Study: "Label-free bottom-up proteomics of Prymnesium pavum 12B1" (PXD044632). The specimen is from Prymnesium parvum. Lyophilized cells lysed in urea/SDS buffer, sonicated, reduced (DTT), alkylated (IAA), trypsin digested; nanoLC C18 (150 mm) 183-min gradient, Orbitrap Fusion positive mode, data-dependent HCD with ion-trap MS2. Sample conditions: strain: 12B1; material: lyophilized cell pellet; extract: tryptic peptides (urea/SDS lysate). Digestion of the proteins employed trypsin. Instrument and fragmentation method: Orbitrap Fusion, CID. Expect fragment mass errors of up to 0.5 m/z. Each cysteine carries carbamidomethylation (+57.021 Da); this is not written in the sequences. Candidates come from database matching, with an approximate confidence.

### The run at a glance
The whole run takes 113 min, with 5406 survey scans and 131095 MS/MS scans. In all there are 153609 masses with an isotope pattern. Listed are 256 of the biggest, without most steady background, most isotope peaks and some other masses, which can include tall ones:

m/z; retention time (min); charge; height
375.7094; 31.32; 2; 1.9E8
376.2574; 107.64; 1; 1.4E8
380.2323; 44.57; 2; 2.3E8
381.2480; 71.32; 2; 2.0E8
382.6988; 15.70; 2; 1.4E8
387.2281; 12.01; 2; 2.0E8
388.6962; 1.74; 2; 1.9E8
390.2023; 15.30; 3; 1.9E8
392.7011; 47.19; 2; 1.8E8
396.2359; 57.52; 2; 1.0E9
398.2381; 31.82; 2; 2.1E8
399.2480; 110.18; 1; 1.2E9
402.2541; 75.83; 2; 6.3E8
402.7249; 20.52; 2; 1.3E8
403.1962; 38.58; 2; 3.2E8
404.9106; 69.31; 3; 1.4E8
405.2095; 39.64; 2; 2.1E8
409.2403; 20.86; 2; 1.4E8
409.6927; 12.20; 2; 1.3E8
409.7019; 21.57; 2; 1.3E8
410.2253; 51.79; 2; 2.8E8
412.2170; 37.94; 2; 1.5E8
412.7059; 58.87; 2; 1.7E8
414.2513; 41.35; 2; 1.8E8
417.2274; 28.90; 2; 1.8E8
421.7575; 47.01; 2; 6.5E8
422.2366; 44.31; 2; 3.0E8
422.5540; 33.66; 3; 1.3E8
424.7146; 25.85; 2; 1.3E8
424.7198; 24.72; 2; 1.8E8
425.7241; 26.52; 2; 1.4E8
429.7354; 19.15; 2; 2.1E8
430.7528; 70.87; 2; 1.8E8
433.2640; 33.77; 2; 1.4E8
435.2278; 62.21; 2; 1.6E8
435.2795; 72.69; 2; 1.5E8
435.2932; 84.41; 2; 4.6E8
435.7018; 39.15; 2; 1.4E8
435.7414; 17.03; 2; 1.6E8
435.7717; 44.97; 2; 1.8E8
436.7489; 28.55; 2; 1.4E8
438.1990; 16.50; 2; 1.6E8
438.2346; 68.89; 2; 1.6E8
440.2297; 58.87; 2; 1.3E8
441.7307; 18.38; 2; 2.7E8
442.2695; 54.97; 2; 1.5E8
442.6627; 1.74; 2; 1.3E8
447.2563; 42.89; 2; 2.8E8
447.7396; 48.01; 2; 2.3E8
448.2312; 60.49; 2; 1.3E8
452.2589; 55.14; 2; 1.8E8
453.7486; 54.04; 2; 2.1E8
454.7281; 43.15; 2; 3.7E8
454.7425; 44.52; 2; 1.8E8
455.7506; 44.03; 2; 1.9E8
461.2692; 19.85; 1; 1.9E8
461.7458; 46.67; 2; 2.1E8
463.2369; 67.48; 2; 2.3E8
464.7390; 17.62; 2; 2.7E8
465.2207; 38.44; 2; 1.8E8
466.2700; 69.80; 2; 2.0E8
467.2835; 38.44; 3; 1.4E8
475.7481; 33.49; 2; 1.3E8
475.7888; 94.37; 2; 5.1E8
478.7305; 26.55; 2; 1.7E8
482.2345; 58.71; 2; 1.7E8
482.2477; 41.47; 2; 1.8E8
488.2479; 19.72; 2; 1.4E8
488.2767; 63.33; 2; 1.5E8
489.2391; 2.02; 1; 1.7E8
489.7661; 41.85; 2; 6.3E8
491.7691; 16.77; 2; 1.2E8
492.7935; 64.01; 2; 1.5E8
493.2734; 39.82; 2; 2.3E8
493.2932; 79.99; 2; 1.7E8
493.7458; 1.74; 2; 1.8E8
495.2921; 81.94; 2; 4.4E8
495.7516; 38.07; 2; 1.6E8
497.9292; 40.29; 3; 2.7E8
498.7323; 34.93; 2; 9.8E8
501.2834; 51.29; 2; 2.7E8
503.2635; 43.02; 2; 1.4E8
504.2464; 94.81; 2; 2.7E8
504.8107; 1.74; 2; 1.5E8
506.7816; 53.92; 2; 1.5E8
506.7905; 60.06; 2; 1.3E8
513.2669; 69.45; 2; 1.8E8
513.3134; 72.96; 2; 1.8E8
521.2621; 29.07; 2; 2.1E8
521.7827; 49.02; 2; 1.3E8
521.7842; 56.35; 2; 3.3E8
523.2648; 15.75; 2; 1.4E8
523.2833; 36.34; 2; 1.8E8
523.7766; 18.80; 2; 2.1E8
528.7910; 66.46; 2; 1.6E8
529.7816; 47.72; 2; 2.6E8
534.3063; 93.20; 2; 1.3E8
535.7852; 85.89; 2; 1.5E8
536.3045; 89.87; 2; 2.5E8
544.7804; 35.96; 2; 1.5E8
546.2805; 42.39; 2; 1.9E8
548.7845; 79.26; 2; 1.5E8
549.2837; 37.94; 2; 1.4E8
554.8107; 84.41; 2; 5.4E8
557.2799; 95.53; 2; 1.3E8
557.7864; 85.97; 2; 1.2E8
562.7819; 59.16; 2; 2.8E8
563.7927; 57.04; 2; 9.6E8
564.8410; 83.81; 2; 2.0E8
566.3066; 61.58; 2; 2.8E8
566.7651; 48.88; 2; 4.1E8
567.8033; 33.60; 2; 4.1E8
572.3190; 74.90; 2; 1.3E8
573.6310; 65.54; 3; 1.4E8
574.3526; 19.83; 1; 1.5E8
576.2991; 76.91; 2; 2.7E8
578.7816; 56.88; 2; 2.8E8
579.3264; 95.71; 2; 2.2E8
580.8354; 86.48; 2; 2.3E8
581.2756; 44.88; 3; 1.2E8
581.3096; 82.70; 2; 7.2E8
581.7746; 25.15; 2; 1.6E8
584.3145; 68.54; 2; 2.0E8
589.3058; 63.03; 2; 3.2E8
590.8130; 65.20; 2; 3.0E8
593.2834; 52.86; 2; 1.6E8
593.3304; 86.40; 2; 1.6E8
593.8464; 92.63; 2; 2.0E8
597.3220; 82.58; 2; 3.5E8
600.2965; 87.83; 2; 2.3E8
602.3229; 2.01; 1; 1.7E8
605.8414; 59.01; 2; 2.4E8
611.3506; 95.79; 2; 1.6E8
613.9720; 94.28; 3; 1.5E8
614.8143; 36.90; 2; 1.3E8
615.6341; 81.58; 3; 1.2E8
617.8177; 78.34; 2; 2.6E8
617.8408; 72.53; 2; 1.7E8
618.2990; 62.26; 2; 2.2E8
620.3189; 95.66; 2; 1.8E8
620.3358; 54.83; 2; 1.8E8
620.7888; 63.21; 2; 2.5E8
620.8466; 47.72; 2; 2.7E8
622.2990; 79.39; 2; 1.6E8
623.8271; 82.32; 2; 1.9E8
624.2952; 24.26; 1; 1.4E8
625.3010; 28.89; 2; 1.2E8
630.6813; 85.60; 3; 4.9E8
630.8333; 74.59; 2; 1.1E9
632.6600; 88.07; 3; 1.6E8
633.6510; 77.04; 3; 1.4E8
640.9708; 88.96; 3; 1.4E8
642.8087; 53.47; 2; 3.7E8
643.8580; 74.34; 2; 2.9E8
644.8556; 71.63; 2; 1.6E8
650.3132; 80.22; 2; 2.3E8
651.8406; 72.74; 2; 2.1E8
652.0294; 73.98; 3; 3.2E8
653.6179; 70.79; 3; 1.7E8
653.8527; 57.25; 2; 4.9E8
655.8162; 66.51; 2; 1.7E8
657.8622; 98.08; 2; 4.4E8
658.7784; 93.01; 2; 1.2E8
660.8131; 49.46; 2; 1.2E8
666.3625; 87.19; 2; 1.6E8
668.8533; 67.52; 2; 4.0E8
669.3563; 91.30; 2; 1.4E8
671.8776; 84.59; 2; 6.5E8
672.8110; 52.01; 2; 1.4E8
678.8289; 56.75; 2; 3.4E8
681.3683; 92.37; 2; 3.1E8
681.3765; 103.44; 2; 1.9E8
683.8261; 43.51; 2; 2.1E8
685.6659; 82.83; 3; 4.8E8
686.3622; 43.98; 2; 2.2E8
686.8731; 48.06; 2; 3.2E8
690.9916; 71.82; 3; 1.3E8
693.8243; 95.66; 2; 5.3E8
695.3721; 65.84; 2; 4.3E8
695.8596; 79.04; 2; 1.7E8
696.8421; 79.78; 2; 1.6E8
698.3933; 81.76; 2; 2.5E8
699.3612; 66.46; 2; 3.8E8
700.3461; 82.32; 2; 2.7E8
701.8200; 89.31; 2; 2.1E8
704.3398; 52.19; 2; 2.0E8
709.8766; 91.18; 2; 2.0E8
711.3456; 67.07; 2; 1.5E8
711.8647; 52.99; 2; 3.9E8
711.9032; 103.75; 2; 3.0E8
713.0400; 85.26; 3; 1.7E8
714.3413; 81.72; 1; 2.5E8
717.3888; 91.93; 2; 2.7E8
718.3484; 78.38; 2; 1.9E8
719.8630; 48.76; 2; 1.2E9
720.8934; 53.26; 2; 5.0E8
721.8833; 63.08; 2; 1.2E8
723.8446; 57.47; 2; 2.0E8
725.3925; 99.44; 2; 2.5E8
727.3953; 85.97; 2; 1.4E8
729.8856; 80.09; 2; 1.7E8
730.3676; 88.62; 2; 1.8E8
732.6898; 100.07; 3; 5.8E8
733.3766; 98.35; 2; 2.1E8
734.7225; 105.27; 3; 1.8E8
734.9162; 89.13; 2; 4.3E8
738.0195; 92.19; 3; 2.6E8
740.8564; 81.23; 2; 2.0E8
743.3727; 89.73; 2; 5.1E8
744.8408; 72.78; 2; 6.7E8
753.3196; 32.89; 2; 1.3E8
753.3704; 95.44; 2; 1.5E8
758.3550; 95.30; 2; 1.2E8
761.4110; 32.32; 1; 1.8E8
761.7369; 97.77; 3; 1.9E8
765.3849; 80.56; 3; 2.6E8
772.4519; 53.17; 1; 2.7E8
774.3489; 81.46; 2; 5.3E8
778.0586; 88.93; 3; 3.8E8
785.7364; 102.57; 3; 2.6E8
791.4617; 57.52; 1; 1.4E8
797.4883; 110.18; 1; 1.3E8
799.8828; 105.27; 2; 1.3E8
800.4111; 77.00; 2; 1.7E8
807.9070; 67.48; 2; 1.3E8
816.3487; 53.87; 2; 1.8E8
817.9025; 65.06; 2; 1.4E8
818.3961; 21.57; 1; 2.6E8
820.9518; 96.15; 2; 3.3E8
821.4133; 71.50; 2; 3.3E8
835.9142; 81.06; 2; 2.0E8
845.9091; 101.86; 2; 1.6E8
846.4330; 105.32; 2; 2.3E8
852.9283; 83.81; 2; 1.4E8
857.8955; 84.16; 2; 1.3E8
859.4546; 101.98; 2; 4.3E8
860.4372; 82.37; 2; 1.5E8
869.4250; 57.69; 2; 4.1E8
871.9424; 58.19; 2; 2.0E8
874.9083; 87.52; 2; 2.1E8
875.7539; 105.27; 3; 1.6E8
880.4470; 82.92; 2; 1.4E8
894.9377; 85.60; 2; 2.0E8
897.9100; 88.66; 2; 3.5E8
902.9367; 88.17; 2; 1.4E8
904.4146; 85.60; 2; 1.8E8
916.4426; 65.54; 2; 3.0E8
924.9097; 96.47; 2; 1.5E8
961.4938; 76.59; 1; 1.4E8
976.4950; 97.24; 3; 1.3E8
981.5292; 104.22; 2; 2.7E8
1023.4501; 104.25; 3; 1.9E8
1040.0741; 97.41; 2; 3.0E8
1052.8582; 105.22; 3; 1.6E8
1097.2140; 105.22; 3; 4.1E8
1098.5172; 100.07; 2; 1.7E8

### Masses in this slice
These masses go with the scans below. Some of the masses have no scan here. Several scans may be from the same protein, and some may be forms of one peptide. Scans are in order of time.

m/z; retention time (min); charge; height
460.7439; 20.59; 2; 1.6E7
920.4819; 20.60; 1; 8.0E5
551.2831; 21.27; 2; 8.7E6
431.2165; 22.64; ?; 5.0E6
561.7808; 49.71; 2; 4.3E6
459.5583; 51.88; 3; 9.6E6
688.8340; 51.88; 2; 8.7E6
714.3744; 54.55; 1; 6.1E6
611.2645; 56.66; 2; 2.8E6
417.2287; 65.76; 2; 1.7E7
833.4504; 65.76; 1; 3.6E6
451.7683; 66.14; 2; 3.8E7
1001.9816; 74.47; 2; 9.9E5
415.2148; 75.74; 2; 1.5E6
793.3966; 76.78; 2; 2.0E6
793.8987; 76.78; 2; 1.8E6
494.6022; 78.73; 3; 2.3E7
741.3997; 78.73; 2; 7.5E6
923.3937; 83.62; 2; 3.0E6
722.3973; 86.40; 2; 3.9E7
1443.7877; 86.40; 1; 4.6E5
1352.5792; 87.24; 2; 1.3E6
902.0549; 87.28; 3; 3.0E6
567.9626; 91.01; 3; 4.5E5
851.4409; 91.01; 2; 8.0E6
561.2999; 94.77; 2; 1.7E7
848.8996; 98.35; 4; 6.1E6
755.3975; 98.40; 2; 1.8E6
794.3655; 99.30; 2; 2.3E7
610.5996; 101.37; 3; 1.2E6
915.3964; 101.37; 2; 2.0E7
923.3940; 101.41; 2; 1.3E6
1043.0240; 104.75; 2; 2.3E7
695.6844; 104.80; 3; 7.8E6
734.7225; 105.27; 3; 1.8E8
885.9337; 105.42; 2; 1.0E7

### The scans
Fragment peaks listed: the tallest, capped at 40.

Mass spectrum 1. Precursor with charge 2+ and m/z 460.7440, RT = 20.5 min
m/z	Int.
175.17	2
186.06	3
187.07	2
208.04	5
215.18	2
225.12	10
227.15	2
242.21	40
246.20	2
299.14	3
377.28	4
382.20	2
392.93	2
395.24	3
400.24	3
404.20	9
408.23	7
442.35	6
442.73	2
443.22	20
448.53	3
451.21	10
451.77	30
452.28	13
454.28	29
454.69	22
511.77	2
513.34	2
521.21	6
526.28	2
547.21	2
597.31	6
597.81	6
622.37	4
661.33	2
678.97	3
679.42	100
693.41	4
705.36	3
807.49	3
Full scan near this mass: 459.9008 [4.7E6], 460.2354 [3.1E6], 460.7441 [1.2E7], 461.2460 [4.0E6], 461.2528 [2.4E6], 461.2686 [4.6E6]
Peak assignments: 408.23: y3; 622.37: y5; 679.42: y6; 807.49: y7; 404.20: y7(2+); 242.21: b2; 299.14: b3; 400.24: b4; 513.34: b5; 225.12: b2-NH3; 597.31: b6-NH3; 451.77: parent-H2O(2+)
Top candidate: LQGTITCK
Est. probability: 99%
Not ruled out: none in contention
Source protein: Glycerol-3-phosphate dehydrogenase [NAD(+)] (AB1Y20_003030, A0AB34J9N5)

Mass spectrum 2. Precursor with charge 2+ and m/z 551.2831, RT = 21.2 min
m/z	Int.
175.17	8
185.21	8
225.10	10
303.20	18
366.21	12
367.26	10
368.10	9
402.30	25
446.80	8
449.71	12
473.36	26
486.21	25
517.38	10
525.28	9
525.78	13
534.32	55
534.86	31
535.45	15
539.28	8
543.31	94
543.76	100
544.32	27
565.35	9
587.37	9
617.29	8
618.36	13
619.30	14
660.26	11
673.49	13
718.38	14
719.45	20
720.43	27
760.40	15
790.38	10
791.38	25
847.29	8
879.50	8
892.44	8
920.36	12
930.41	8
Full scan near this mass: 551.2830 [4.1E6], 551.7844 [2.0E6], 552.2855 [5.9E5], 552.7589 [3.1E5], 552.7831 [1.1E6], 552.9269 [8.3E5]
Peak assignments: none
Top candidate: no reliable match

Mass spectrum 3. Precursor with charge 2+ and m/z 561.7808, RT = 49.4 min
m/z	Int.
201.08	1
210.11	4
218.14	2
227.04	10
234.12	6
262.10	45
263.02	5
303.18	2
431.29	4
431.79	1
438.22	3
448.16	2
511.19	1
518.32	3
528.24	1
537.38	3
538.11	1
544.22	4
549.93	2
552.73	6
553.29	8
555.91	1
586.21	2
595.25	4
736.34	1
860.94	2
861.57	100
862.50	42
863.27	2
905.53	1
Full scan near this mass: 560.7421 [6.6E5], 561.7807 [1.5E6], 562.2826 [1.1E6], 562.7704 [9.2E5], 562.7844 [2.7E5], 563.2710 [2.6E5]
Peak assignments: 218.14: y2; 438.22: y4; 537.38: y5; 861.57: y8; 431.29: y8(2+); 262.10: b2; 234.12: a2; 552.73: parent-H2O(2+); 862.50: y8 13C
Top candidate: TCPNIVGYAK
Est. probability: 99%
Not ruled out: none in contention
Source protein: Glycerol-3-phosphate dehydrogenase [NAD(+)] (AB1Y20_003030, A0AB34J9N5)

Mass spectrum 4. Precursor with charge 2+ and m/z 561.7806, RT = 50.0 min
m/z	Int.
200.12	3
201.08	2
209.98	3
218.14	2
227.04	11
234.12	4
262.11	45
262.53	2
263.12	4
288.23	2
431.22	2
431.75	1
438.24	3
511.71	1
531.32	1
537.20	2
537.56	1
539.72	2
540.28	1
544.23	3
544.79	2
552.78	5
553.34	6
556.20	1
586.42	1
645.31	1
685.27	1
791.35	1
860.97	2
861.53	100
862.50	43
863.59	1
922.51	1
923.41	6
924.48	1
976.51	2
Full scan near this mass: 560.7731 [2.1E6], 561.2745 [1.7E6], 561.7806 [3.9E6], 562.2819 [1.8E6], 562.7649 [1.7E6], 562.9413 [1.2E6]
Same precursor as scan 3. Shared peaks include scan 3's b2, y2, y4, y5, y8 and y8(2+).
Peak assignments: 218.14: y2; 438.24: y4; 537.20: y5; 861.53: y8; 431.22: y8(2+); 262.11: b2; 976.51: b9; 200.12: y2-H2O; 234.12: a2; 552.78: parent-H2O(2+); 862.50: y8 13C
Top candidate: TCPNIVGYAK
Est. probability: 99%
Not ruled out: none in contention
Source protein: Glycerol-3-phosphate dehydrogenase [NAD(+)] (AB1Y20_003030, A0AB34J9N5)

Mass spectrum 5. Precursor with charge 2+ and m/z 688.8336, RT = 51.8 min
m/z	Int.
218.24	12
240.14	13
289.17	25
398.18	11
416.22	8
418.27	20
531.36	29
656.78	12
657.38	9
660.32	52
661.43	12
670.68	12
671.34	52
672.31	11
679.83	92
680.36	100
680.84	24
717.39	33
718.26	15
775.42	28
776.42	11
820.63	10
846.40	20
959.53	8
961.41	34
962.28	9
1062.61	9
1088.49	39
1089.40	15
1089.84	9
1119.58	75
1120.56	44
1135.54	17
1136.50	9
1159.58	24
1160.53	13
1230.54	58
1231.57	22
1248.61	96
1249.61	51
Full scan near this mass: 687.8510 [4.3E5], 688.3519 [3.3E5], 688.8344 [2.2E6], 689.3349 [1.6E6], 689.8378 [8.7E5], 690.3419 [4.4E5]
Peak assignments: 218.24: y2; 289.17: y3; 418.27: y4; 531.36: y5; 660.32: y6; 775.42: y7; 961.41: y8; 1062.61: y9; 1119.58: y10; 1248.61: y11; 416.22: b4; 717.39: b6; 846.40: b7; 959.53: b8; 1088.49: b9; 1159.58: b10; 1230.54: b11; 240.14: b2-H2O; 398.18: b4-H2O; 679.83: parent-H2O(2+); 661.43: y6 13C; 718.26: b6 13C; 776.42: y7 13C; 962.28: y8 13C; 1089.40: b9 13C; 1120.56: y10 13C; 1160.53: b10 13C; 1249.61: y11 13C
Top candidate: KEGTWDEIEAAK
Est. probability: 99%
Not ruled out: none in contention
Source protein: Glycerol-3-phosphate dehydrogenase [NAD(+)] (AB1Y20_003030, A0AB34J9N5)

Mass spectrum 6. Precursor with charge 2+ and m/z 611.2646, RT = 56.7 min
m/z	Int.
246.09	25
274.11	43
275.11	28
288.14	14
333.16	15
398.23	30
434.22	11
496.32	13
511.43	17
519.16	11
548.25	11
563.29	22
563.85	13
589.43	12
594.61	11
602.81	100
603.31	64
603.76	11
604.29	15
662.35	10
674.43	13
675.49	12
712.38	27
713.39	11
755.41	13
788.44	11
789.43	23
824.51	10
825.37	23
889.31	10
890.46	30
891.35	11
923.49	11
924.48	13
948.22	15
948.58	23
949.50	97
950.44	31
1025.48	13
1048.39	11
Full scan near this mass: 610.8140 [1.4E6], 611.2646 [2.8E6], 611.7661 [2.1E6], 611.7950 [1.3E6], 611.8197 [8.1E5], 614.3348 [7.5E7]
Peak assignments: 548.25: y5; 662.35: y6; 948.58: y9; 274.11: b2; 674.43: b6; 246.09: a2
Top candidate: SWGNDNSWGAK
Est. probability: 99%
Not ruled out: none in contention
Source protein: Uncharacterized protein (AB1Y20_006408, A0AB34J4F5)

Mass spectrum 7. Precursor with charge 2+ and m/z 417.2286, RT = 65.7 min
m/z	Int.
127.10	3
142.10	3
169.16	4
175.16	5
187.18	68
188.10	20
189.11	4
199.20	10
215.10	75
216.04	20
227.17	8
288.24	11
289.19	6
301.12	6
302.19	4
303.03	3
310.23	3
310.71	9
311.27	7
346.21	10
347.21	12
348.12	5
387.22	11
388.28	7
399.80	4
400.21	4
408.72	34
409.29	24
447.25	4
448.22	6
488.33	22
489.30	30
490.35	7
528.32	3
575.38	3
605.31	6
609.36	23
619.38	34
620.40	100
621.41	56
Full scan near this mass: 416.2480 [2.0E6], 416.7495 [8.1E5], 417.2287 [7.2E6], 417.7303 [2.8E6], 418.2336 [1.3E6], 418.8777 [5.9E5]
Peak assignments: 175.16: y1; 288.24: y2; 387.22: y3; 488.33: y4; 619.38: y5; 310.23: y5(2+); 215.10: b2; 346.21: b3; 447.25: b4; 528.32: b5-H2O; 187.18: a2; 408.72: parent-H2O(2+)
Top candidate: DVMTVLR
Est. probability: 99%
Not ruled out: none in contention
Source protein: Glycerol-3-phosphate dehydrogenase [NAD(+)] (AB1Y20_003030, A0AB34J9N5)

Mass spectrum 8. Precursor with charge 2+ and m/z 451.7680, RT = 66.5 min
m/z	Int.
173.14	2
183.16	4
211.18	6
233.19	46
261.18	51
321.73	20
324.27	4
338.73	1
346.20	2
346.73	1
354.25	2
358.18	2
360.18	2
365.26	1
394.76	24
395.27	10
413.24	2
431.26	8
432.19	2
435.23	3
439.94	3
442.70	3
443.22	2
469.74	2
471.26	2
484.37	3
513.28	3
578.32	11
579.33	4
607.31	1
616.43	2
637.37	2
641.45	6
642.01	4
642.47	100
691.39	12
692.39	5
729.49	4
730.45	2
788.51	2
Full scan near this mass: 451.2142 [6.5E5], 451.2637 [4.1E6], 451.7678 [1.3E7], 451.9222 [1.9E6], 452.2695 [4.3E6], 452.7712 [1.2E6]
Peak assignments: 395.27: y7(2+); 324.27: b3; 471.26: b4; 641.45: b6
Top candidate: LLPFVADK
Est. probability: 65%
Not ruled out: LPLFVADK - 20%
Source protein: Fanconi Anaemia group E protein C-terminal domain-containing protein (AB1Y20_006345, A0AB34J4U7), if the peptide is right

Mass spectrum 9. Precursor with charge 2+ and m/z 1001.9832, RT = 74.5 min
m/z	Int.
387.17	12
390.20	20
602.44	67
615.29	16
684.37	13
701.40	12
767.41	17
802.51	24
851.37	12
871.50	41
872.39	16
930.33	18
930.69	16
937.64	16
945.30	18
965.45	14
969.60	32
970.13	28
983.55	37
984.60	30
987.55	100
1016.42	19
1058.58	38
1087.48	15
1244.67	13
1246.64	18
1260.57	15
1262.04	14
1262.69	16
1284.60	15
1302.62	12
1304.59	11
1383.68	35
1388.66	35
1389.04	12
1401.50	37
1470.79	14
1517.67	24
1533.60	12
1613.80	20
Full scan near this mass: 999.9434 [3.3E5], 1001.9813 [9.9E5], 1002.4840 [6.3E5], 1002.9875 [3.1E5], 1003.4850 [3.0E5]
Peak assignments: 390.20: y4; 602.44: y6; 701.40: y7; 802.51: y8; 930.69: y10; 987.55: y11; 1058.58: y12; 1244.67: y14; 1388.66: y16; 1517.67: y17; 387.17: b4; 615.29: b6; 945.30: b10; 1016.42: b11; 1302.62: b15; 1401.50: b16; 1613.80: b18; 684.37: y7-NH3; 1284.60: b15-H2O; 1383.68: b16-H2O
Top candidate: ADEAVEGSDAAGGATVLVTGGR
Est. probability: 99%
Not ruled out: none in contention
Source protein: GDP-L-fucose synthase (AB1Y20_007333, A0AB34IXA7)

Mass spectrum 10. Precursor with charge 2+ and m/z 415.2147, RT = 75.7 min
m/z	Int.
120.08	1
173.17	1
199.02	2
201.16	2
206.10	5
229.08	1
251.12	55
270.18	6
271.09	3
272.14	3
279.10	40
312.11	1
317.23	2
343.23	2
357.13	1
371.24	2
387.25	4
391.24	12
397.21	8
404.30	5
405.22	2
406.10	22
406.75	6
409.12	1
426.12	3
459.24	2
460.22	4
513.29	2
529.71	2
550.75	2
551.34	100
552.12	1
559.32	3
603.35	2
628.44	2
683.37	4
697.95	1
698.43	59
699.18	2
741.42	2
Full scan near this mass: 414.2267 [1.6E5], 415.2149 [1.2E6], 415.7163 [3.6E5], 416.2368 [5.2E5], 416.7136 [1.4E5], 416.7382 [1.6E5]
Peak assignments: 317.23: y3; 404.30: y4; 551.34: y5; 698.43: y6; 279.10: b2; 426.12: b3; 683.37: b6; 387.25: y4-NH3; 251.12: a2; 406.10: parent-H2O(2+)
Top candidate: MFFSGIK
Est. probability: 99%
Not ruled out: none in contention
Source protein: Glycerol-3-phosphate dehydrogenase [NAD(+)] (AB1Y20_003030, A0AB34J9N5)

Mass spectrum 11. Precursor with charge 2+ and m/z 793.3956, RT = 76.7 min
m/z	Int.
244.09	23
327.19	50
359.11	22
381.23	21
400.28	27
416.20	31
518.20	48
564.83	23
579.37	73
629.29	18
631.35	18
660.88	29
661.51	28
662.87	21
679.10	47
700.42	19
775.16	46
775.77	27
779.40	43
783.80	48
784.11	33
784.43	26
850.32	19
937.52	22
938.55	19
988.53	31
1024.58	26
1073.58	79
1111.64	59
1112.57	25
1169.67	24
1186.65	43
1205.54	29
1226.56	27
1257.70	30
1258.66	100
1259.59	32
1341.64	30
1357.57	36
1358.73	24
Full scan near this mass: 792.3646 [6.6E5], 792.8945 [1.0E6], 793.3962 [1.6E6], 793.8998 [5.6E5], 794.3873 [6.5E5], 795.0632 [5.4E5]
Peak assignments: 381.23: y3; 518.20: y4; 631.35: y5; 1073.58: y9; 1186.65: y10; 1257.70: y11; 629.29: y11(2+); 679.10: y12(2+); 400.28: b4; 1205.54: b11; 1169.67: y10-NH3; 937.52: b9-H2O; 784.11: parent-H2O(2+)
Top candidate: DNVAINDNVLHFSK
Est. probability: 98%
Not ruled out: none in contention
Source protein: GDP-L-fucose synthase (AB1Y20_007333, A0AB34IXA7)

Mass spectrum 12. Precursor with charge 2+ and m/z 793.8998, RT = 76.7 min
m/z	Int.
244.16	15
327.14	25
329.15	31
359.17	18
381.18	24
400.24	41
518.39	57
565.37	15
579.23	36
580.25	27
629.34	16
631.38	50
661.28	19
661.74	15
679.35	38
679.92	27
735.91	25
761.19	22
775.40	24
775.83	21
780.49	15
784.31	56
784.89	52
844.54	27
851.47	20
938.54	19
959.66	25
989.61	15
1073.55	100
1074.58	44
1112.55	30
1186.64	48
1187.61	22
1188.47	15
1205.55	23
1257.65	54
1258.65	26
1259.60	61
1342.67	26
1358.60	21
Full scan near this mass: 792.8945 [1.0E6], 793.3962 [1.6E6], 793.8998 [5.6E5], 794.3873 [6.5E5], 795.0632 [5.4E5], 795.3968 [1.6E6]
Peak assignments: 381.18: y3; 518.39: y4; 631.38: y5; 844.54: y7; 959.66: y8; 1073.55: y9; 1186.64: y10; 1257.65: y11; 629.34: y11(2+); 679.35: y12(2+); 735.91: y13(2+); 329.15: b3; 400.24: b4; 1205.55: b11; 784.31: parent-H2O(2+); 1074.58: y9 13C; 1258.65: y11 13C
Top candidate: DNVAINDNVLHFSK picked at isotope +1
Est. probability: 99%
Not ruled out: none in contention
Source protein: GDP-L-fucose synthase (AB1Y20_007333, A0AB34IXA7)

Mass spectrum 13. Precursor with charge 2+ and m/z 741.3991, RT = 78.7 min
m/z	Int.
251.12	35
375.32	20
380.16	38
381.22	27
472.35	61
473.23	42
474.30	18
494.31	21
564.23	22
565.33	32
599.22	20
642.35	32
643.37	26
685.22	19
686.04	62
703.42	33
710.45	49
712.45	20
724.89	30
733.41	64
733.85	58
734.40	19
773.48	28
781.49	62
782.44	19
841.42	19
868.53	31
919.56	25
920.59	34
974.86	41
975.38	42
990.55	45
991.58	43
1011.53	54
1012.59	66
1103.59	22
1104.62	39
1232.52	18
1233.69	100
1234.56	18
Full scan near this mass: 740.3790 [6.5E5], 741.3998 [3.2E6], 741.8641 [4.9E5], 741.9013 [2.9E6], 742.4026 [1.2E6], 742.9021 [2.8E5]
Peak assignments: 375.32: y3; 472.35: y4; 642.35: y6; 685.22: y12(2+); 251.12: b2; 380.16: b3; 564.23: b5
Top candidate: IHEIAFEGLPVEK
Est. probability: 90%
Not ruled out: none in contention
Source protein: Glycerol-3-phosphate dehydrogenase [NAD(+)] (AB1Y20_003030, A0AB34J9N5)

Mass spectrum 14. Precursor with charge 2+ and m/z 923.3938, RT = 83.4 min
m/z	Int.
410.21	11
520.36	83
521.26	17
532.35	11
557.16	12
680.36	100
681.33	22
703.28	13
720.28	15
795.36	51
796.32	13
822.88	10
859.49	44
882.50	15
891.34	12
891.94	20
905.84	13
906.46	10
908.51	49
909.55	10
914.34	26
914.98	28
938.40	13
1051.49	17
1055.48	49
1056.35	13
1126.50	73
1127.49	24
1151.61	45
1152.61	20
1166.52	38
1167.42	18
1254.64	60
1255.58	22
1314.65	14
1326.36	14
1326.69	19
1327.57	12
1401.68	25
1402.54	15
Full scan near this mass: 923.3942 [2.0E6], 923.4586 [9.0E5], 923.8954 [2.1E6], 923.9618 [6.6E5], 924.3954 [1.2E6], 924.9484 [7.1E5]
Peak assignments: 520.36: y4; 680.36: y5; 795.36: y6; 908.51: y7; 1055.48: y8; 1126.50: y9; 1254.64: y10; 1401.68: y11; 822.88: y14(2+); 720.28: b7; 938.40: b9; 1051.49: b10; 1166.52: b11; 1326.69: b12; 703.28: b7-NH3; 914.34: parent-H2O(2+); 521.26: y4 13C; 681.33: y5 13C; 796.32: y6 13C; 909.55: y7 13C; 1056.35: y8 13C; 1127.49: y9 13C; 1167.42: b11 13C; 1255.58: y10 13C; 1327.57: b12 13C; 1402.54: y11 13C
Top candidate: SNGDAFQAM[Oxidation]LDCPTFR
Est. probability: 99%
Not ruled out: none in contention
Source protein: Glycerol-3-phosphate dehydrogenase [NAD(+)] (AB1Y20_003030, A0AB34J9N5)

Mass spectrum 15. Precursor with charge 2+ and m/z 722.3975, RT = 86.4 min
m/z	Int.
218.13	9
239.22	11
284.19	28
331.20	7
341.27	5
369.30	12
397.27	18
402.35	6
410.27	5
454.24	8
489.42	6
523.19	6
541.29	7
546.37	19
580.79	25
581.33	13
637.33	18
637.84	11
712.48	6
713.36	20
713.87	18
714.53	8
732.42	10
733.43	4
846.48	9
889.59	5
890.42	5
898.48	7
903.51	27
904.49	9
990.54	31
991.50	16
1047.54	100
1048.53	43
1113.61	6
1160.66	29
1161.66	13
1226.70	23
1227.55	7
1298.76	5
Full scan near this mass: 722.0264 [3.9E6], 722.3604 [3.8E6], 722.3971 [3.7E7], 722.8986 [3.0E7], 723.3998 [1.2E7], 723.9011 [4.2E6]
Peak assignments: 218.13: y2; 331.20: y3; 402.35: y4; 489.42: y5; 546.37: y6; 732.42: y7; 846.48: y8; 903.51: y9; 990.54: y10; 1047.54: y11; 1160.66: y12; 580.79: y12(2+); 637.33: y13(2+); 284.19: b3; 397.27: b4; 454.24: b5; 541.29: b6; 712.48: b8; 898.48: b9; 1113.61: b12; 1226.70: b13; 369.30: a4; 713.36: parent-H2O(2+); 733.43: y7 13C; 904.49: y9 13C; 991.50: y10 13C; 1048.53: y11 13C; 1161.66: y12 13C; 1227.55: b13 13C
Top candidate: VAIIGSGNWGSAIAK
Est. probability: 99%
Not ruled out: none in contention
Source protein: Glycerol-3-phosphate dehydrogenase [NAD(+)] (AB1Y20_003030, A0AB34J9N5)

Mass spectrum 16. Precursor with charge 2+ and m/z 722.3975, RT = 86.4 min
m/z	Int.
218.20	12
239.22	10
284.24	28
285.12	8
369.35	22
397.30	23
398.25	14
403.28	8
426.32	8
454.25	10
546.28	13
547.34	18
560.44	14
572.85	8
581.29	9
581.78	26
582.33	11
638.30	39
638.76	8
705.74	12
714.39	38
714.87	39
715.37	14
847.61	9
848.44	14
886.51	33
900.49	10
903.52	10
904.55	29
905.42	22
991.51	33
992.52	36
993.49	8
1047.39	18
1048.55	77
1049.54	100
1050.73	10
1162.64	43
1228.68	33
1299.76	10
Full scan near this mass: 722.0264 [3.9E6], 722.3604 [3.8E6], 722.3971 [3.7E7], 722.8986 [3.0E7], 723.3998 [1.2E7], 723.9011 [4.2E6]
Same precursor as scan 15 and at about the same time. Shared peaks include that scan's b3, b4, b5, y2, y6, y9 and y11.
Peak assignments: 218.20: y2; 546.28: y6; 903.52: y9; 1047.39: y11; 284.24: b3; 397.30: b4; 454.25: b5; 369.35: a4; 426.32: a5
Top candidate: VAIIGSGNWGSAIAK
Est. probability: 90%
Not ruled out: none in contention
Source protein: Glycerol-3-phosphate dehydrogenase [NAD(+)] (AB1Y20_003030, A0AB34J9N5)

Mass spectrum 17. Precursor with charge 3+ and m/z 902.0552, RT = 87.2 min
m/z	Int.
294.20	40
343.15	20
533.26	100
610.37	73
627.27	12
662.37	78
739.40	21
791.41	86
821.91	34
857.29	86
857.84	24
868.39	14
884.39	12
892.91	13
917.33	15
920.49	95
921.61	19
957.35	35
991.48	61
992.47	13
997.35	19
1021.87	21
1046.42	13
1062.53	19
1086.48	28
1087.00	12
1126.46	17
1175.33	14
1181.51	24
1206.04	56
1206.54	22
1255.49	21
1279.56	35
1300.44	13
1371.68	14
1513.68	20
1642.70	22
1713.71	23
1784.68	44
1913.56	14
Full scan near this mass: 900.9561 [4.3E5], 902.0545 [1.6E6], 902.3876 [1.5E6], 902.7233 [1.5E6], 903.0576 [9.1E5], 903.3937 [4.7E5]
Peak assignments: 294.20: y2; 533.26: y5; 662.37: y6; 791.41: y7; 920.49: y8; 991.48: y9; 1062.53: y10; 1181.51: y21(2+); 343.15: b4; 610.37: b7; 739.40: b8; 868.39: b9; 997.35: b10; 1126.46: b11; 1255.49: b12; 1513.68: b14; 1642.70: b15; 821.91: b15(2+); 1713.71: b16; 857.29: b16(2+); 1784.68: b17; 892.91: b17(2+); 957.35: b18(2+); 1021.87: b19(2+); 1086.48: b20(2+); 1206.04: b23(2+); 1279.56: b24(2+); 921.61: y8 13C; 992.47: y9 13C
Top candidate: AAAEPAVEEEEEEEEAAEEEPAAFK
Est. probability: 99%
Not ruled out: none in contention
Source protein: Uncharacterized protein (AB1Y20_006408, A0AB34J4F5)

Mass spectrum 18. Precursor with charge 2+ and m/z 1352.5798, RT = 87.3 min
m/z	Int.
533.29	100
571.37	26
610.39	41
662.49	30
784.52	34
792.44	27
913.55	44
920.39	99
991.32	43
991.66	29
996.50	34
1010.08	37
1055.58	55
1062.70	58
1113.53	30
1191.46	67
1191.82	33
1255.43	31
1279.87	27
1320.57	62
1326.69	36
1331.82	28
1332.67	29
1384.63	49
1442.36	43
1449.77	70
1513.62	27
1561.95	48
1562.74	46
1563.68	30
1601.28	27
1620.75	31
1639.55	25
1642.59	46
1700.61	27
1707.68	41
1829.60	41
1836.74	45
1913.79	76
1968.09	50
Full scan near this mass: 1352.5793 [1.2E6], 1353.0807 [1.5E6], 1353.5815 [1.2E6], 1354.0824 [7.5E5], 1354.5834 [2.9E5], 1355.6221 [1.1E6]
The same neutral mass as scan 17, in a different charge state and at about the same time. Shared peaks include scan 17's b12, b14, b15, y5, y6, y8, y9 and y10.
Peak assignments: 533.29: y5; 662.49: y6; 920.39: y8; 991.32: y9; 1062.70: y10; 1191.46: y11; 1320.57: y12; 1449.77: y13; 1707.68: y15; 1836.74: y16; 610.39: b7; 1255.43: b12; 1384.63: b13; 1513.62: b14; 1642.59: b15; 1913.79: b18
Top candidate: AAAEPAVEEEEEEEEAAEEEPAAFK
Est. probability: 99%
Not ruled out: none in contention
Source protein: Uncharacterized protein (AB1Y20_006408, A0AB34J4F5)

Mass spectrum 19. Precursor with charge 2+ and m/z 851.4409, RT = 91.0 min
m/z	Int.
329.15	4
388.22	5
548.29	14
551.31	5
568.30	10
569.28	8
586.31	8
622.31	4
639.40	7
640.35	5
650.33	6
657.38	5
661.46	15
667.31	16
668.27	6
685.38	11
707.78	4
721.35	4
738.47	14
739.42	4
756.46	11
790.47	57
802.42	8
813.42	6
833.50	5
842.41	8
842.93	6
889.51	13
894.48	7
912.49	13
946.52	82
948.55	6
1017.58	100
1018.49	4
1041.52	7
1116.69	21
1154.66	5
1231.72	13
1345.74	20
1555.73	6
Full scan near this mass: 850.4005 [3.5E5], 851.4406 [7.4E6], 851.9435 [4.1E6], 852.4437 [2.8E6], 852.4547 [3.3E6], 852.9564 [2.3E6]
Peak assignments: 388.22: y4; 548.29: y5; 661.46: y6; 790.47: y7; 889.51: y8; 946.52: y9; 1017.58: y10; 1116.69: y11; 1231.72: y12; 1345.74: y13; 586.31: b6; 685.38: b7; 756.46: b8; 813.42: b9; 912.49: b10; 1041.52: b11; 1154.66: b12; 1555.73: b16; 568.30: b6-H2O; 667.31: b7-H2O; 738.47: b8-H2O; 894.48: b10-H2O; 329.15: a4; 657.38: a7; 842.41: parent-H2O(2+); 1018.49: y10 13C
Top candidate: VGSINDVAGVELCGALK
Est. probability: 99%
Not ruled out: none in contention
Source protein: Glycerol-3-phosphate dehydrogenase [NAD(+)] (AB1Y20_003030, A0AB34J9N5)

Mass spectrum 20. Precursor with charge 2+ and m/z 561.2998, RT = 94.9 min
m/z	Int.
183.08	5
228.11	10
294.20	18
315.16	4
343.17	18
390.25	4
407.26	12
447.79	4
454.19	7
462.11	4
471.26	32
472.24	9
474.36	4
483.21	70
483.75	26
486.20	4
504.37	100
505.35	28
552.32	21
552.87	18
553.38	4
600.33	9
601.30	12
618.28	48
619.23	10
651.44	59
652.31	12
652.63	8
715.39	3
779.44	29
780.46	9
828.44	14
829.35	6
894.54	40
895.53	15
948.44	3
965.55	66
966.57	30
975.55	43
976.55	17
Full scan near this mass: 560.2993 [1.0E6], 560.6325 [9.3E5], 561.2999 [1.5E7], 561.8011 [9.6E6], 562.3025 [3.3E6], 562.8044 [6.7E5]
Peak assignments: 294.20: y2; 407.26: y3; 504.37: y4; 651.44: y5; 779.44: y6; 894.54: y7; 447.79: y7(2+); 965.55: y8; 483.21: y8(2+); 228.11: b3; 343.17: b4; 471.26: b5; 618.28: b6; 715.39: b7; 828.44: b8; 975.55: b9; 486.20: y4-H2O; 948.44: y8-NH3; 474.36: y8-H2O(2+); 454.19: b5-NH3; 600.33: b6-H2O; 601.30: b6-NH3; 315.16: a4; 552.32: parent-H2O(2+); 472.24: b5 13C; 505.35: y4 13C; 619.23: b6 13C; 652.31: y5 13C; 780.46: y6 13C; 829.35: b8 13C; 895.53: y7 13C; 966.57: y8 13C; 976.55: b9 13C
Top candidate: GVADQFPLFK
Est. probability: 99%
Not ruled out: none in contention
Source protein: Glycerol-3-phosphate dehydrogenase [NAD(+)] (AB1Y20_003030, A0AB34J9N5)

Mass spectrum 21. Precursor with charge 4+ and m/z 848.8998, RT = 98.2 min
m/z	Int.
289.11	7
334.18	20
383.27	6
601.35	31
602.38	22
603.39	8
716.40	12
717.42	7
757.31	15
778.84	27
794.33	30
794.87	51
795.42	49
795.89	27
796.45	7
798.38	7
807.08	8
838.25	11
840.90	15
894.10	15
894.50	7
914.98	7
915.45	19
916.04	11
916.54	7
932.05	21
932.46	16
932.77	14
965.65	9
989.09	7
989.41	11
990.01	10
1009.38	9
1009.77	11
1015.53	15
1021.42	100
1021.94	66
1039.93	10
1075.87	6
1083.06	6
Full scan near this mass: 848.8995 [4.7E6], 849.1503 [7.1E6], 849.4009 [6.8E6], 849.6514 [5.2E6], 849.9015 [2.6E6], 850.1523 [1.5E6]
Peak assignments: none
Top candidate: no peptide assigned

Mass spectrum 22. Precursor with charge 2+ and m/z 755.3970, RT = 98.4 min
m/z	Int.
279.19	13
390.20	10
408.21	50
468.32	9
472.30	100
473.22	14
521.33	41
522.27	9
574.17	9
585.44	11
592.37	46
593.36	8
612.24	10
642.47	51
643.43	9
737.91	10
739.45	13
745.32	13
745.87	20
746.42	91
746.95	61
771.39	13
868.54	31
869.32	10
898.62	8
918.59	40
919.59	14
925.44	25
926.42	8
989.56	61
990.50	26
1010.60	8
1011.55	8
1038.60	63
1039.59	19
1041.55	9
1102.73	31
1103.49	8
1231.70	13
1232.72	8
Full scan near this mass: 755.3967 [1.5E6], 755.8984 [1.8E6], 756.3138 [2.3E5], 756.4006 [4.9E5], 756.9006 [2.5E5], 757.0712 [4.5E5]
Compared with scan 13, this peptide measures about 28.00 Da heavier. The peaks in common include that scan's y4 and y6. Moved by the same mass: scan 13's b2 to 279.19, b3 to 408.21, b5 to 592.37.
Peak assignments: 472.30: y4; 585.44: y5; 642.47: y6; 771.39: y7; 918.59: y8; 989.56: y9; 1102.73: y10; 1231.70: y11; 279.19: b2; 408.21: b3; 521.33: b4; 592.37: b5; 739.45: b6; 868.54: b7; 925.44: b8; 1038.60: b9; 390.20: b3-H2O; 1010.60: a9; 746.42: parent-H2O(2+); 473.22: y4 13C; 522.27: b4 13C; 593.36: b5 13C; 643.43: y6 13C; 919.59: y8 13C; 926.42: b8 13C; 990.50: y9 13C; 1039.59: b9 13C; 1232.72: y11 13C
Top candidate: [Formyl]-IHEIAFEGLPVEK
Est. probability: 85%
Not ruled out: none in contention
Source protein: Glycerol-3-phosphate dehydrogenase [NAD(+)] (AB1Y20_003030, A0AB34J9N5)

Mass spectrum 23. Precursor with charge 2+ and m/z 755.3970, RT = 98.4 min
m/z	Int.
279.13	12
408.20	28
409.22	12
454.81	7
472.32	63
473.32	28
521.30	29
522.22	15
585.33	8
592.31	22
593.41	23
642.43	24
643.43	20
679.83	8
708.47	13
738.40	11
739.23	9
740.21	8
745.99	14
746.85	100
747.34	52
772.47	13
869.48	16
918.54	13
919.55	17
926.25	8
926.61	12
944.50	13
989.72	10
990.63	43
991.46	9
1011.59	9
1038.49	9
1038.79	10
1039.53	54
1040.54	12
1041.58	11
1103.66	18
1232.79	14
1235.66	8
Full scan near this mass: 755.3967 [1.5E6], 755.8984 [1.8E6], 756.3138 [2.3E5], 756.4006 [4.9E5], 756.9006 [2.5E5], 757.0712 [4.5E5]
Same precursor as scan 22 and at about the same time. Shared peaks include scan 22's b3, b4, b5, b9, y4, y5, y6 and y8.
Peak assignments: 472.32: y4; 585.33: y5; 642.43: y6; 918.54: y8; 279.13: b2; 408.20: b3; 521.30: b4; 592.31: b5; 1038.49: b9; 746.85: parent-H2O(2+); 747.34: parent-NH3(2+)
Top candidate: [Formyl]-IHEIAFEGLPVEK
Est. probability: 80%
Not ruled out: none in contention
Source protein: Glycerol-3-phosphate dehydrogenase [NAD(+)] (AB1Y20_003030, A0AB34J9N5), if the peptide is right

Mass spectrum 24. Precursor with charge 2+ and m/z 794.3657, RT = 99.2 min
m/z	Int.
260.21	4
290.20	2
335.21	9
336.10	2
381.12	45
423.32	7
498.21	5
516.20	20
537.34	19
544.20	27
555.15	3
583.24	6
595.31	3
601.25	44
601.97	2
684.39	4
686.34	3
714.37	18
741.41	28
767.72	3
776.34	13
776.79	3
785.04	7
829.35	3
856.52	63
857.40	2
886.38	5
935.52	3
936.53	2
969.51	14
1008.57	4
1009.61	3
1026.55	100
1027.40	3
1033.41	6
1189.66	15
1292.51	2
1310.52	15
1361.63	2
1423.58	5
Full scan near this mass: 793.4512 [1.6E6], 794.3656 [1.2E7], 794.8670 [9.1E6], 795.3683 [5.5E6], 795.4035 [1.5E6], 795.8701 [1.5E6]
Peak assignments: 260.21: y2; 423.32: y3; 537.34: y4; 684.39: y5; 741.41: y6; 856.52: y7; 969.51: y8; 1026.55: y9; 1189.66: y10; 595.31: y10(2+); 1361.63: y12; 1008.57: y9-H2O; 381.12: b4-H2O; 544.20: b5-H2O; 601.25: b6-H2O; 714.37: b7-H2O; 829.35: b8-H2O; 886.38: b9-H2O; 1033.41: b10-H2O; 1310.52: b12-H2O; 1423.58: b13-H2O; 857.40: y7 13C; 1027.40: y9 13C
Top candidate: EPGDYGLDGFNYLK
Est. probability: 99%
Not ruled out: none in contention
Source protein: Major facilitator superfamily (MFS) profile domain-containing protein (AB1Y20_006015, A0AB34J220)

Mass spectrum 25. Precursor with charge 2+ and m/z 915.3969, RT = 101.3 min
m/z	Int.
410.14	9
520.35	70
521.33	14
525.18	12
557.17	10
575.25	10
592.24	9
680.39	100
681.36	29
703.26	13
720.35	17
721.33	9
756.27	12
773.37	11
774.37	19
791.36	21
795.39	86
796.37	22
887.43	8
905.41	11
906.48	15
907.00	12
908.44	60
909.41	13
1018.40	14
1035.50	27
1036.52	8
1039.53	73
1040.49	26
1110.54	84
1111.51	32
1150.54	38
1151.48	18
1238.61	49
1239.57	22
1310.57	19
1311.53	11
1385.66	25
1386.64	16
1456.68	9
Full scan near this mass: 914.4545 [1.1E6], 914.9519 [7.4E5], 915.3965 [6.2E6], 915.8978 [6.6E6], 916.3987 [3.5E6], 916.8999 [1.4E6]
Compared with scan 14, this peptide measures about 15.99 Da lighter. Shared peaks include that scan's b7, y4, y5, y6 and y7. Moved by the same mass: scan 14's b10 to 1035.50, b11 to 1150.54, b12 to 1310.57, y8 to 1039.53, y9 to 1110.54.
Peak assignments: 520.35: y4; 680.39: y5; 795.39: y6; 908.44: y7; 1039.53: y8; 1110.54: y9; 1238.61: y10; 1385.66: y11; 1456.68: y12; 592.24: b6; 720.35: b7; 791.36: b8; 1035.50: b10; 1150.54: b11; 1310.57: b12; 575.25: b6-NH3; 703.26: b7-NH3; 773.37: b8-H2O; 774.37: b8-NH3; 905.41: b9-NH3; 1018.40: b10-NH3; 906.48: parent-H2O(2+); 521.33: y4 13C; 681.36: y5 13C; 721.33: b7 13C; 796.37: y6 13C; 909.41: y7 13C; 1036.52: b10 13C; 1040.49: y8 13C; 1111.51: y9 13C; 1151.48: b11 13C; 1239.57: y10 13C; 1311.53: b12 13C; 1386.64: y11 13C
Top candidate: SNGDAFQAMLDCPTFR
Est. probability: 99%
Not ruled out: none in contention
Source protein: Glycerol-3-phosphate dehydrogenase [NAD(+)] (AB1Y20_003030, A0AB34J9N5)

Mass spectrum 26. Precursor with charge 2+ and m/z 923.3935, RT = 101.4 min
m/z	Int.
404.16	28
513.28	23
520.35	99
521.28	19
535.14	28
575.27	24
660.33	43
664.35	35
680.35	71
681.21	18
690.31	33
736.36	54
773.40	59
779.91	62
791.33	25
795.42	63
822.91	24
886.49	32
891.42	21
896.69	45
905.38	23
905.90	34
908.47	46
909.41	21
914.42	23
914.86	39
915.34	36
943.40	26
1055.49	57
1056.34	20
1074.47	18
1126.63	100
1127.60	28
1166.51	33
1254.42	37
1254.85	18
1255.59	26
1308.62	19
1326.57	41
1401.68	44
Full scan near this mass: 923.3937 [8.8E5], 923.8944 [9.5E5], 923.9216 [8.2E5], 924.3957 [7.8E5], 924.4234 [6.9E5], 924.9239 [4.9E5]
Same precursor as scan 14, but 18 min later. The peaks in common include scan 14's y5, y6, y7, y8, y9, y10, y11 and y14(2+).
Peak assignments: 520.35: y4; 680.35: y5; 795.42: y6; 908.47: y7; 1055.49: y8; 1126.63: y9; 1254.42: y10; 1401.68: y11; 822.91: y14(2+); 791.33: b8; 1166.51: b11; 1326.57: b12; 891.42: y7-NH3; 575.27: b6-NH3; 773.40: b8-H2O; 1308.62: b12-H2O; 914.42: parent-H2O(2+); 521.28: y4 13C; 681.21: y5 13C; 909.41: y7 13C; 1056.34: y8 13C; 1127.60: y9 13C
Top candidate: SNGDAFQAM[Oxidation]LDCPTFR
Est. probability: 99%
Not ruled out: none in contention
Source protein: Glycerol-3-phosphate dehydrogenase [NAD(+)] (AB1Y20_003030, A0AB34J9N5)

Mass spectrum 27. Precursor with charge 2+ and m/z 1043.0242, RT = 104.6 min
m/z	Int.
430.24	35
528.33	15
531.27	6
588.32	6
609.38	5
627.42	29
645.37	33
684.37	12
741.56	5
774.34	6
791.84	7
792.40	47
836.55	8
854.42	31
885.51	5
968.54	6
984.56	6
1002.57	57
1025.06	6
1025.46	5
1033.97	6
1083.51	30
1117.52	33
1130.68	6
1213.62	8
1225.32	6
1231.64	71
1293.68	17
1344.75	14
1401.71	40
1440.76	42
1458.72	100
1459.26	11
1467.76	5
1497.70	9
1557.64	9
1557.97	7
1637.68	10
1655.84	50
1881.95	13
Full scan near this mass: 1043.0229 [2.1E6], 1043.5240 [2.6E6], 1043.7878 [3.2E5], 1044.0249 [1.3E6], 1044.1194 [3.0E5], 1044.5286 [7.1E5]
Peak assignments: 430.24: y4; 531.27: y5; 588.32: y6; 645.37: y7; 792.40: y8; 1002.57: y10; 1117.52: y11; 1231.64: y12; 1344.75: y13; 1401.71: y14; 1458.72: y15; 1557.64: y16; 528.33: b5; 627.42: b6; 684.37: b7; 741.56: b8; 854.42: b9; 968.54: b10; 1083.51: b11; 1293.68: b13; 1440.76: b14; 1497.70: b15; 1655.84: b17; 1881.95: b19; 774.34: y8-H2O; 984.56: y10-H2O; 1213.62: y12-H2O; 609.38: b6-H2O; 836.55: b9-H2O; 1637.68: b17-H2O; 1033.97: parent-H2O(2+)
Top candidate: AVEDLVGGINDPIFGGTPEGK
Est. probability: 99%
Not ruled out: none in contention
Source protein: Chlorophyll a-b binding protein, chloroplastic (AB1Y20_000613, A0AB34K8J2)

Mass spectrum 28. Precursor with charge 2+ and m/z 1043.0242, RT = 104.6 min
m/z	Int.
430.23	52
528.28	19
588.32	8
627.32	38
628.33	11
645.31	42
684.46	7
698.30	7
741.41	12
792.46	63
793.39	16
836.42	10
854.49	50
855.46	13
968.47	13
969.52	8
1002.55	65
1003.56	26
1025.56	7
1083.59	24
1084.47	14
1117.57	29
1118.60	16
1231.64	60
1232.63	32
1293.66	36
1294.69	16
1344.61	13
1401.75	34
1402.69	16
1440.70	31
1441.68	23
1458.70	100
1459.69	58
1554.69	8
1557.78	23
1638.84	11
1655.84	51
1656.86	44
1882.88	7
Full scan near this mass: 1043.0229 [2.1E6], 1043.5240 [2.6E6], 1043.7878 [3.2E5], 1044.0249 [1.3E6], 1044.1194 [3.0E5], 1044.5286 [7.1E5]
Same precursor as scan 27 and at about the same time. The peaks in common include scan 27's y8, y10, y11, y12, y13, y14, y15 and y16.
Peak assignments: 430.23: y4; 588.32: y6; 645.31: y7; 792.46: y8; 1002.55: y10; 1117.57: y11; 1231.64: y12; 1344.61: y13; 1401.75: y14; 1458.70: y15; 1557.78: y16; 528.28: b5; 627.32: b6; 684.46: b7; 741.41: b8; 854.49: b9; 968.47: b10; 1083.59: b11; 1293.66: b13; 1440.70: b14; 1554.69: b16; 1655.84: b17; 836.42: b9-H2O; 1638.84: b17-NH3; 793.39: y8 13C; 855.46: b9 13C; 969.52: b10 13C; 1003.56: y10 13C; 1084.47: b11 13C; 1118.60: y11 13C; 1232.63: y12 13C; 1294.69: b13 13C; 1402.69: y14 13C; 1459.69: y15 13C; 1656.86: b17 13C
Top candidate: AVEDLVGGINDPIFGGTPEGK
Est. probability: 99%
Not ruled out: none in contention
Source protein: Chlorophyll a-b binding protein, chloroplastic (AB1Y20_000613, A0AB34K8J2)

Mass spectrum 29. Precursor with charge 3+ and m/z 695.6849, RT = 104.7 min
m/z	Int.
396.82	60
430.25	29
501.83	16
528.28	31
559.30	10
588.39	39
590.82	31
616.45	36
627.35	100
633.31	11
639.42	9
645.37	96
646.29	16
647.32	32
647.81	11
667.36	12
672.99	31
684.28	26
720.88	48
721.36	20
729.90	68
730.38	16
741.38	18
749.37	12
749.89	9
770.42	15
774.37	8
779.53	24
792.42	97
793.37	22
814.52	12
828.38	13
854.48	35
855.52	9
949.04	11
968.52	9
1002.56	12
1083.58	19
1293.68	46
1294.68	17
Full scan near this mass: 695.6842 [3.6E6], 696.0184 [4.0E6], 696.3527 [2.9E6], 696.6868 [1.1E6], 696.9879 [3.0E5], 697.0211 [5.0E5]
The same neutral mass as scan 27, at another charge and at about the same time. Shared peaks include that scan's b10, b11, b13, y4, y6, y7, y8 and y10.
Peak assignments: 430.25: y4; 588.39: y6; 645.37: y7; 792.42: y8; 396.82: y8(2+); 1002.56: y10; 501.83: y10(2+); 559.30: y11(2+); 616.45: y12(2+); 672.99: y13(2+); 729.90: y15(2+); 779.53: y16(2+); 528.28: b5; 627.35: b6; 684.28: b7; 741.38: b8; 854.48: b9; 968.52: b10; 1083.58: b11; 590.82: b12(2+); 1293.68: b13; 647.32: b13(2+); 720.88: b14(2+); 749.37: b15(2+); 828.38: b17(2+); 774.37: y8-H2O; 770.42: y16-H2O(2+); 949.04: y19-H2O(2+); 646.29: y7 13C; 793.37: y8 13C; 855.52: b9 13C; 1294.68: b13 13C
Top candidate: AVEDLVGGINDPIFGGTPEGK
Est. probability: 99%
Not ruled out: none in contention
Source protein: Chlorophyll a-b binding protein, chloroplastic (AB1Y20_000613, A0AB34K8J2)

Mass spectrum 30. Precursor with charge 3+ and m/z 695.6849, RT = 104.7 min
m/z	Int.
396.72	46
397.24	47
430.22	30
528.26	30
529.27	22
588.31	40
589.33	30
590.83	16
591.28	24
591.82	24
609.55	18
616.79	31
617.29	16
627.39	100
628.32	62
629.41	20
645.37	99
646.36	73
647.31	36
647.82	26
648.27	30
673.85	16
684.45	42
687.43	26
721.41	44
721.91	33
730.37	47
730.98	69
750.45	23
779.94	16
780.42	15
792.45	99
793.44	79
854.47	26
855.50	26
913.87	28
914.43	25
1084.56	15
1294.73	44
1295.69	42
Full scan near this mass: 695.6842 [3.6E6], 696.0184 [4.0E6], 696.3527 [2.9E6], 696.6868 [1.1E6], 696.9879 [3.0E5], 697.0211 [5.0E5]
Same precursor as scan 29 and at about the same time. Recurring here: scan 29's b12(2+), b13(2+), y4, y6, y7, y8, y8(2+) and y12(2+).
Peak assignments: 430.22: y4; 588.31: y6; 645.37: y7; 792.45: y8; 396.72: y8(2+); 616.79: y12(2+); 528.26: b5; 627.39: b6; 684.45: b7; 854.47: b9; 591.28: b12(2+); 647.82: b13(2+)
Top candidate: AVEDLVGGINDPIFGGTPEGK
Est. probability: 90%
Not ruled out: none in contention
Source protein: Chlorophyll a-b binding protein, chloroplastic (AB1Y20_000613, A0AB34K8J2)

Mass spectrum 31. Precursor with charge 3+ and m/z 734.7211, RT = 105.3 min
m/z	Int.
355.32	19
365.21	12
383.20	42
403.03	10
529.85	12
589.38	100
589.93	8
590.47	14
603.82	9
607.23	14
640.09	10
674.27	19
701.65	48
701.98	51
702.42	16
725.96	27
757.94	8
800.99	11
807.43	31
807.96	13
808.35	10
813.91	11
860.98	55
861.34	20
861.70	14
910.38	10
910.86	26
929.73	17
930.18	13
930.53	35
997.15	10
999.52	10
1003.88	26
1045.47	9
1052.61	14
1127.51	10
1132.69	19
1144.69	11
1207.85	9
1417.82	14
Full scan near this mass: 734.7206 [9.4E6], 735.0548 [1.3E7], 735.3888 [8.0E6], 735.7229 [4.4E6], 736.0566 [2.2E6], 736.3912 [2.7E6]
Peak assignments: 589.38: y5; 930.53: y8; 529.85: y9(2+); 603.82: y10(2+); 860.98: y15(2+); 910.86: y16(2+); 1003.88: y18(2+); 701.98: y19(3+); 383.20: b4; 1144.69: b11; 807.43: b15(2+); 365.21: b4-H2O
Top candidate: VPGEVPTFLGFKPEDPAVFR
Est. probability: 90%
Not ruled out: none in contention
Source protein: Chlorophyll a-b binding protein, chloroplastic (AB1Y20_000613, A0AB34K8J2)

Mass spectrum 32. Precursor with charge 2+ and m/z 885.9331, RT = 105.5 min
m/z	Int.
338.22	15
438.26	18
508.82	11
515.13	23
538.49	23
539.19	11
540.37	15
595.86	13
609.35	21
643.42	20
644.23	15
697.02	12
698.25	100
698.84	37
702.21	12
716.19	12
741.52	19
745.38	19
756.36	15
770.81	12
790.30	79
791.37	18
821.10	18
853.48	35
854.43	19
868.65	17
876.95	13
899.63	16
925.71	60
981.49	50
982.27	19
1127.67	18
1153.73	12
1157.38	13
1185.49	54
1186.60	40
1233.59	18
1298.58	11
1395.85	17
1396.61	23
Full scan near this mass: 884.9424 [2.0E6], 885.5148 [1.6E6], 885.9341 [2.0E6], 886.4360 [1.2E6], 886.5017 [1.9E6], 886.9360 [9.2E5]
Peak assignments: 338.22: y2; 538.49: y4; 609.35: y5; 853.48: y7; 981.49: y9; 1185.49: y11; 1298.58: y12; 1395.85: y13; 698.25: y13(2+); 643.42: b6; 790.30: b7; 1233.59: b12; 876.95: parent-H2O(2+); 791.37: b7 13C; 854.43: y7 13C; 1186.60: y11 13C
Top candidate: IFDPLGFGADEASLYR
Est. probability: 99%
Not ruled out: none in contention
Source protein: Chlorophyll a-b binding protein, chloroplastic (AB1Y20_000613, A0AB34K8J2)

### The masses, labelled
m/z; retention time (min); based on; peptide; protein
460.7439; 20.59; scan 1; LQGTITCK; Glycerol-3-phosphate dehydrogenase [NAD(+)] (A0AB34J9N5)
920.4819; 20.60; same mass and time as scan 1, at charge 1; LQGTITCK; Glycerol-3-phosphate dehydrogenase [NAD(+)] (A0AB34J9N5)
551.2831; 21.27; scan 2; unknown; -
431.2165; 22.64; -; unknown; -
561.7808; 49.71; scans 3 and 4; TCPNIVGYAK; Glycerol-3-phosphate dehydrogenase [NAD(+)] (A0AB34J9N5)
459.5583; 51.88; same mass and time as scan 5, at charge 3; KEGTWDEIEAAK; Glycerol-3-phosphate dehydrogenase [NAD(+)] (A0AB34J9N5)
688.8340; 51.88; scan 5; KEGTWDEIEAAK; Glycerol-3-phosphate dehydrogenase [NAD(+)] (A0AB34J9N5)
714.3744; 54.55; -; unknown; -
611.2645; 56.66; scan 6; SWGNDNSWGAK; Uncharacterized protein (A0AB34J4F5)
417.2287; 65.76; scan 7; DVMTVLR; Glycerol-3-phosphate dehydrogenase [NAD(+)] (A0AB34J9N5)
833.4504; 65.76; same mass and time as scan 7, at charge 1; DVMTVLR; Glycerol-3-phosphate dehydrogenase [NAD(+)] (A0AB34J9N5)
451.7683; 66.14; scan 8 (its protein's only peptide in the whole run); LLPFVADK (uncertain); Fanconi Anaemia group E protein C-terminal domain-containing protein (A0AB34J4U7), if the peptide is right (rests on one peptide)
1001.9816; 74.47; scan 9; ADEAVEGSDAAGGATVLVTGGR; GDP-L-fucose synthase (A0AB34IXA7)
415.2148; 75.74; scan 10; MFFSGIK; Glycerol-3-phosphate dehydrogenase [NAD(+)] (A0AB34J9N5)
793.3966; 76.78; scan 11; DNVAINDNVLHFSK; GDP-L-fucose synthase (A0AB34IXA7)
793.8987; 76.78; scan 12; DNVAINDNVLHFSK picked at isotope +1; GDP-L-fucose synthase (A0AB34IXA7)
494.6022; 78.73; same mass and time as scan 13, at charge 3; IHEIAFEGLPVEK; Glycerol-3-phosphate dehydrogenase [NAD(+)] (A0AB34J9N5)
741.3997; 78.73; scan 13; IHEIAFEGLPVEK; Glycerol-3-phosphate dehydrogenase [NAD(+)] (A0AB34J9N5)
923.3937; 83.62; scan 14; SNGDAFQAM[Oxidation]LDCPTFR; Glycerol-3-phosphate dehydrogenase [NAD(+)] (A0AB34J9N5)
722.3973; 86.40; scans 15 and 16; VAIIGSGNWGSAIAK; Glycerol-3-phosphate dehydrogenase [NAD(+)] (A0AB34J9N5)
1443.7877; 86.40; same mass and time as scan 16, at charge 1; VAIIGSGNWGSAIAK; Glycerol-3-phosphate dehydrogenase [NAD(+)] (A0AB34J9N5)
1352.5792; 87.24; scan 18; AAAEPAVEEEEEEEEAAEEEPAAFK; Uncharacterized protein (A0AB34J4F5)
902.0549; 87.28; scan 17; AAAEPAVEEEEEEEEAAEEEPAAFK; Uncharacterized protein (A0AB34J4F5)
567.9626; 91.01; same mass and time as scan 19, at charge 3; VGSINDVAGVELCGALK; Glycerol-3-phosphate dehydrogenase [NAD(+)] (A0AB34J9N5)
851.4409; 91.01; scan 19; VGSINDVAGVELCGALK; Glycerol-3-phosphate dehydrogenase [NAD(+)] (A0AB34J9N5)
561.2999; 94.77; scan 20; GVADQFPLFK; Glycerol-3-phosphate dehydrogenase [NAD(+)] (A0AB34J9N5)
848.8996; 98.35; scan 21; unknown; -
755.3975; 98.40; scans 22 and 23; [Formyl]-IHEIAFEGLPVEK; Glycerol-3-phosphate dehydrogenase [NAD(+)] (A0AB34J9N5)
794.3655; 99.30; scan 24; EPGDYGLDGFNYLK; Major facilitator superfamily (MFS) profile domain-containing protein (A0AB34J220)
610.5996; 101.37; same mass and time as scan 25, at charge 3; SNGDAFQAMLDCPTFR; Glycerol-3-phosphate dehydrogenase [NAD(+)] (A0AB34J9N5)
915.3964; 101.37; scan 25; SNGDAFQAMLDCPTFR; Glycerol-3-phosphate dehydrogenase [NAD(+)] (A0AB34J9N5)
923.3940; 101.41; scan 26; SNGDAFQAM[Oxidation]LDCPTFR; Glycerol-3-phosphate dehydrogenase [NAD(+)] (A0AB34J9N5)
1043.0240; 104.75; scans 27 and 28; AVEDLVGGINDPIFGGTPEGK; Chlorophyll a-b binding protein, chloroplastic (A0AB34K8J2)
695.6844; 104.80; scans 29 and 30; AVEDLVGGINDPIFGGTPEGK; Chlorophyll a-b binding protein, chloroplastic (A0AB34K8J2)
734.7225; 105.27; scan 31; VPGEVPTFLGFKPEDPAVFR; Chlorophyll a-b binding protein, chloroplastic (A0AB34K8J2)
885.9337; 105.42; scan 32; IFDPLGFGADEASLYR; Chlorophyll a-b binding protein, chloroplastic (A0AB34K8J2)

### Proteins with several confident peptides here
- Scans 1, 3, 4, 5, 7, 10, 13, 14, 15, 16, 19, 20, 22, 25 and 26: 10 peptides of Glycerol-3-phosphate dehydrogenase [NAD(+)] (AB1Y20_003030, A0AB34J9N5). These scans cover residues 30-44, 125-134, 196-228, 265-271, 303-314, 320-334, 337-346 and 348-360 of its 364 residues. Scan 23 may belong here too.
- Scans 6, 17 and 18: 2 peptides of Uncharacterized protein (AB1Y20_006408, A0AB34J4F5). These scans cover residues 79-103 and 168-178 of its 228 residues.
- Scans 9, 11 and 12: 2 peptides of GDP-L-fucose synthase (AB1Y20_007333, A0AB34IXA7). These scans cover residues 5-26 and 98-111 of its 330 residues.
- Scans 27, 28, 29, 30, 31 and 32: 3 peptides of Chlorophyll a-b binding protein, chloroplastic (AB1Y20_000613, A0AB34K8J2). These scans cover residues 70-106 and 188-207 of its 253 residues.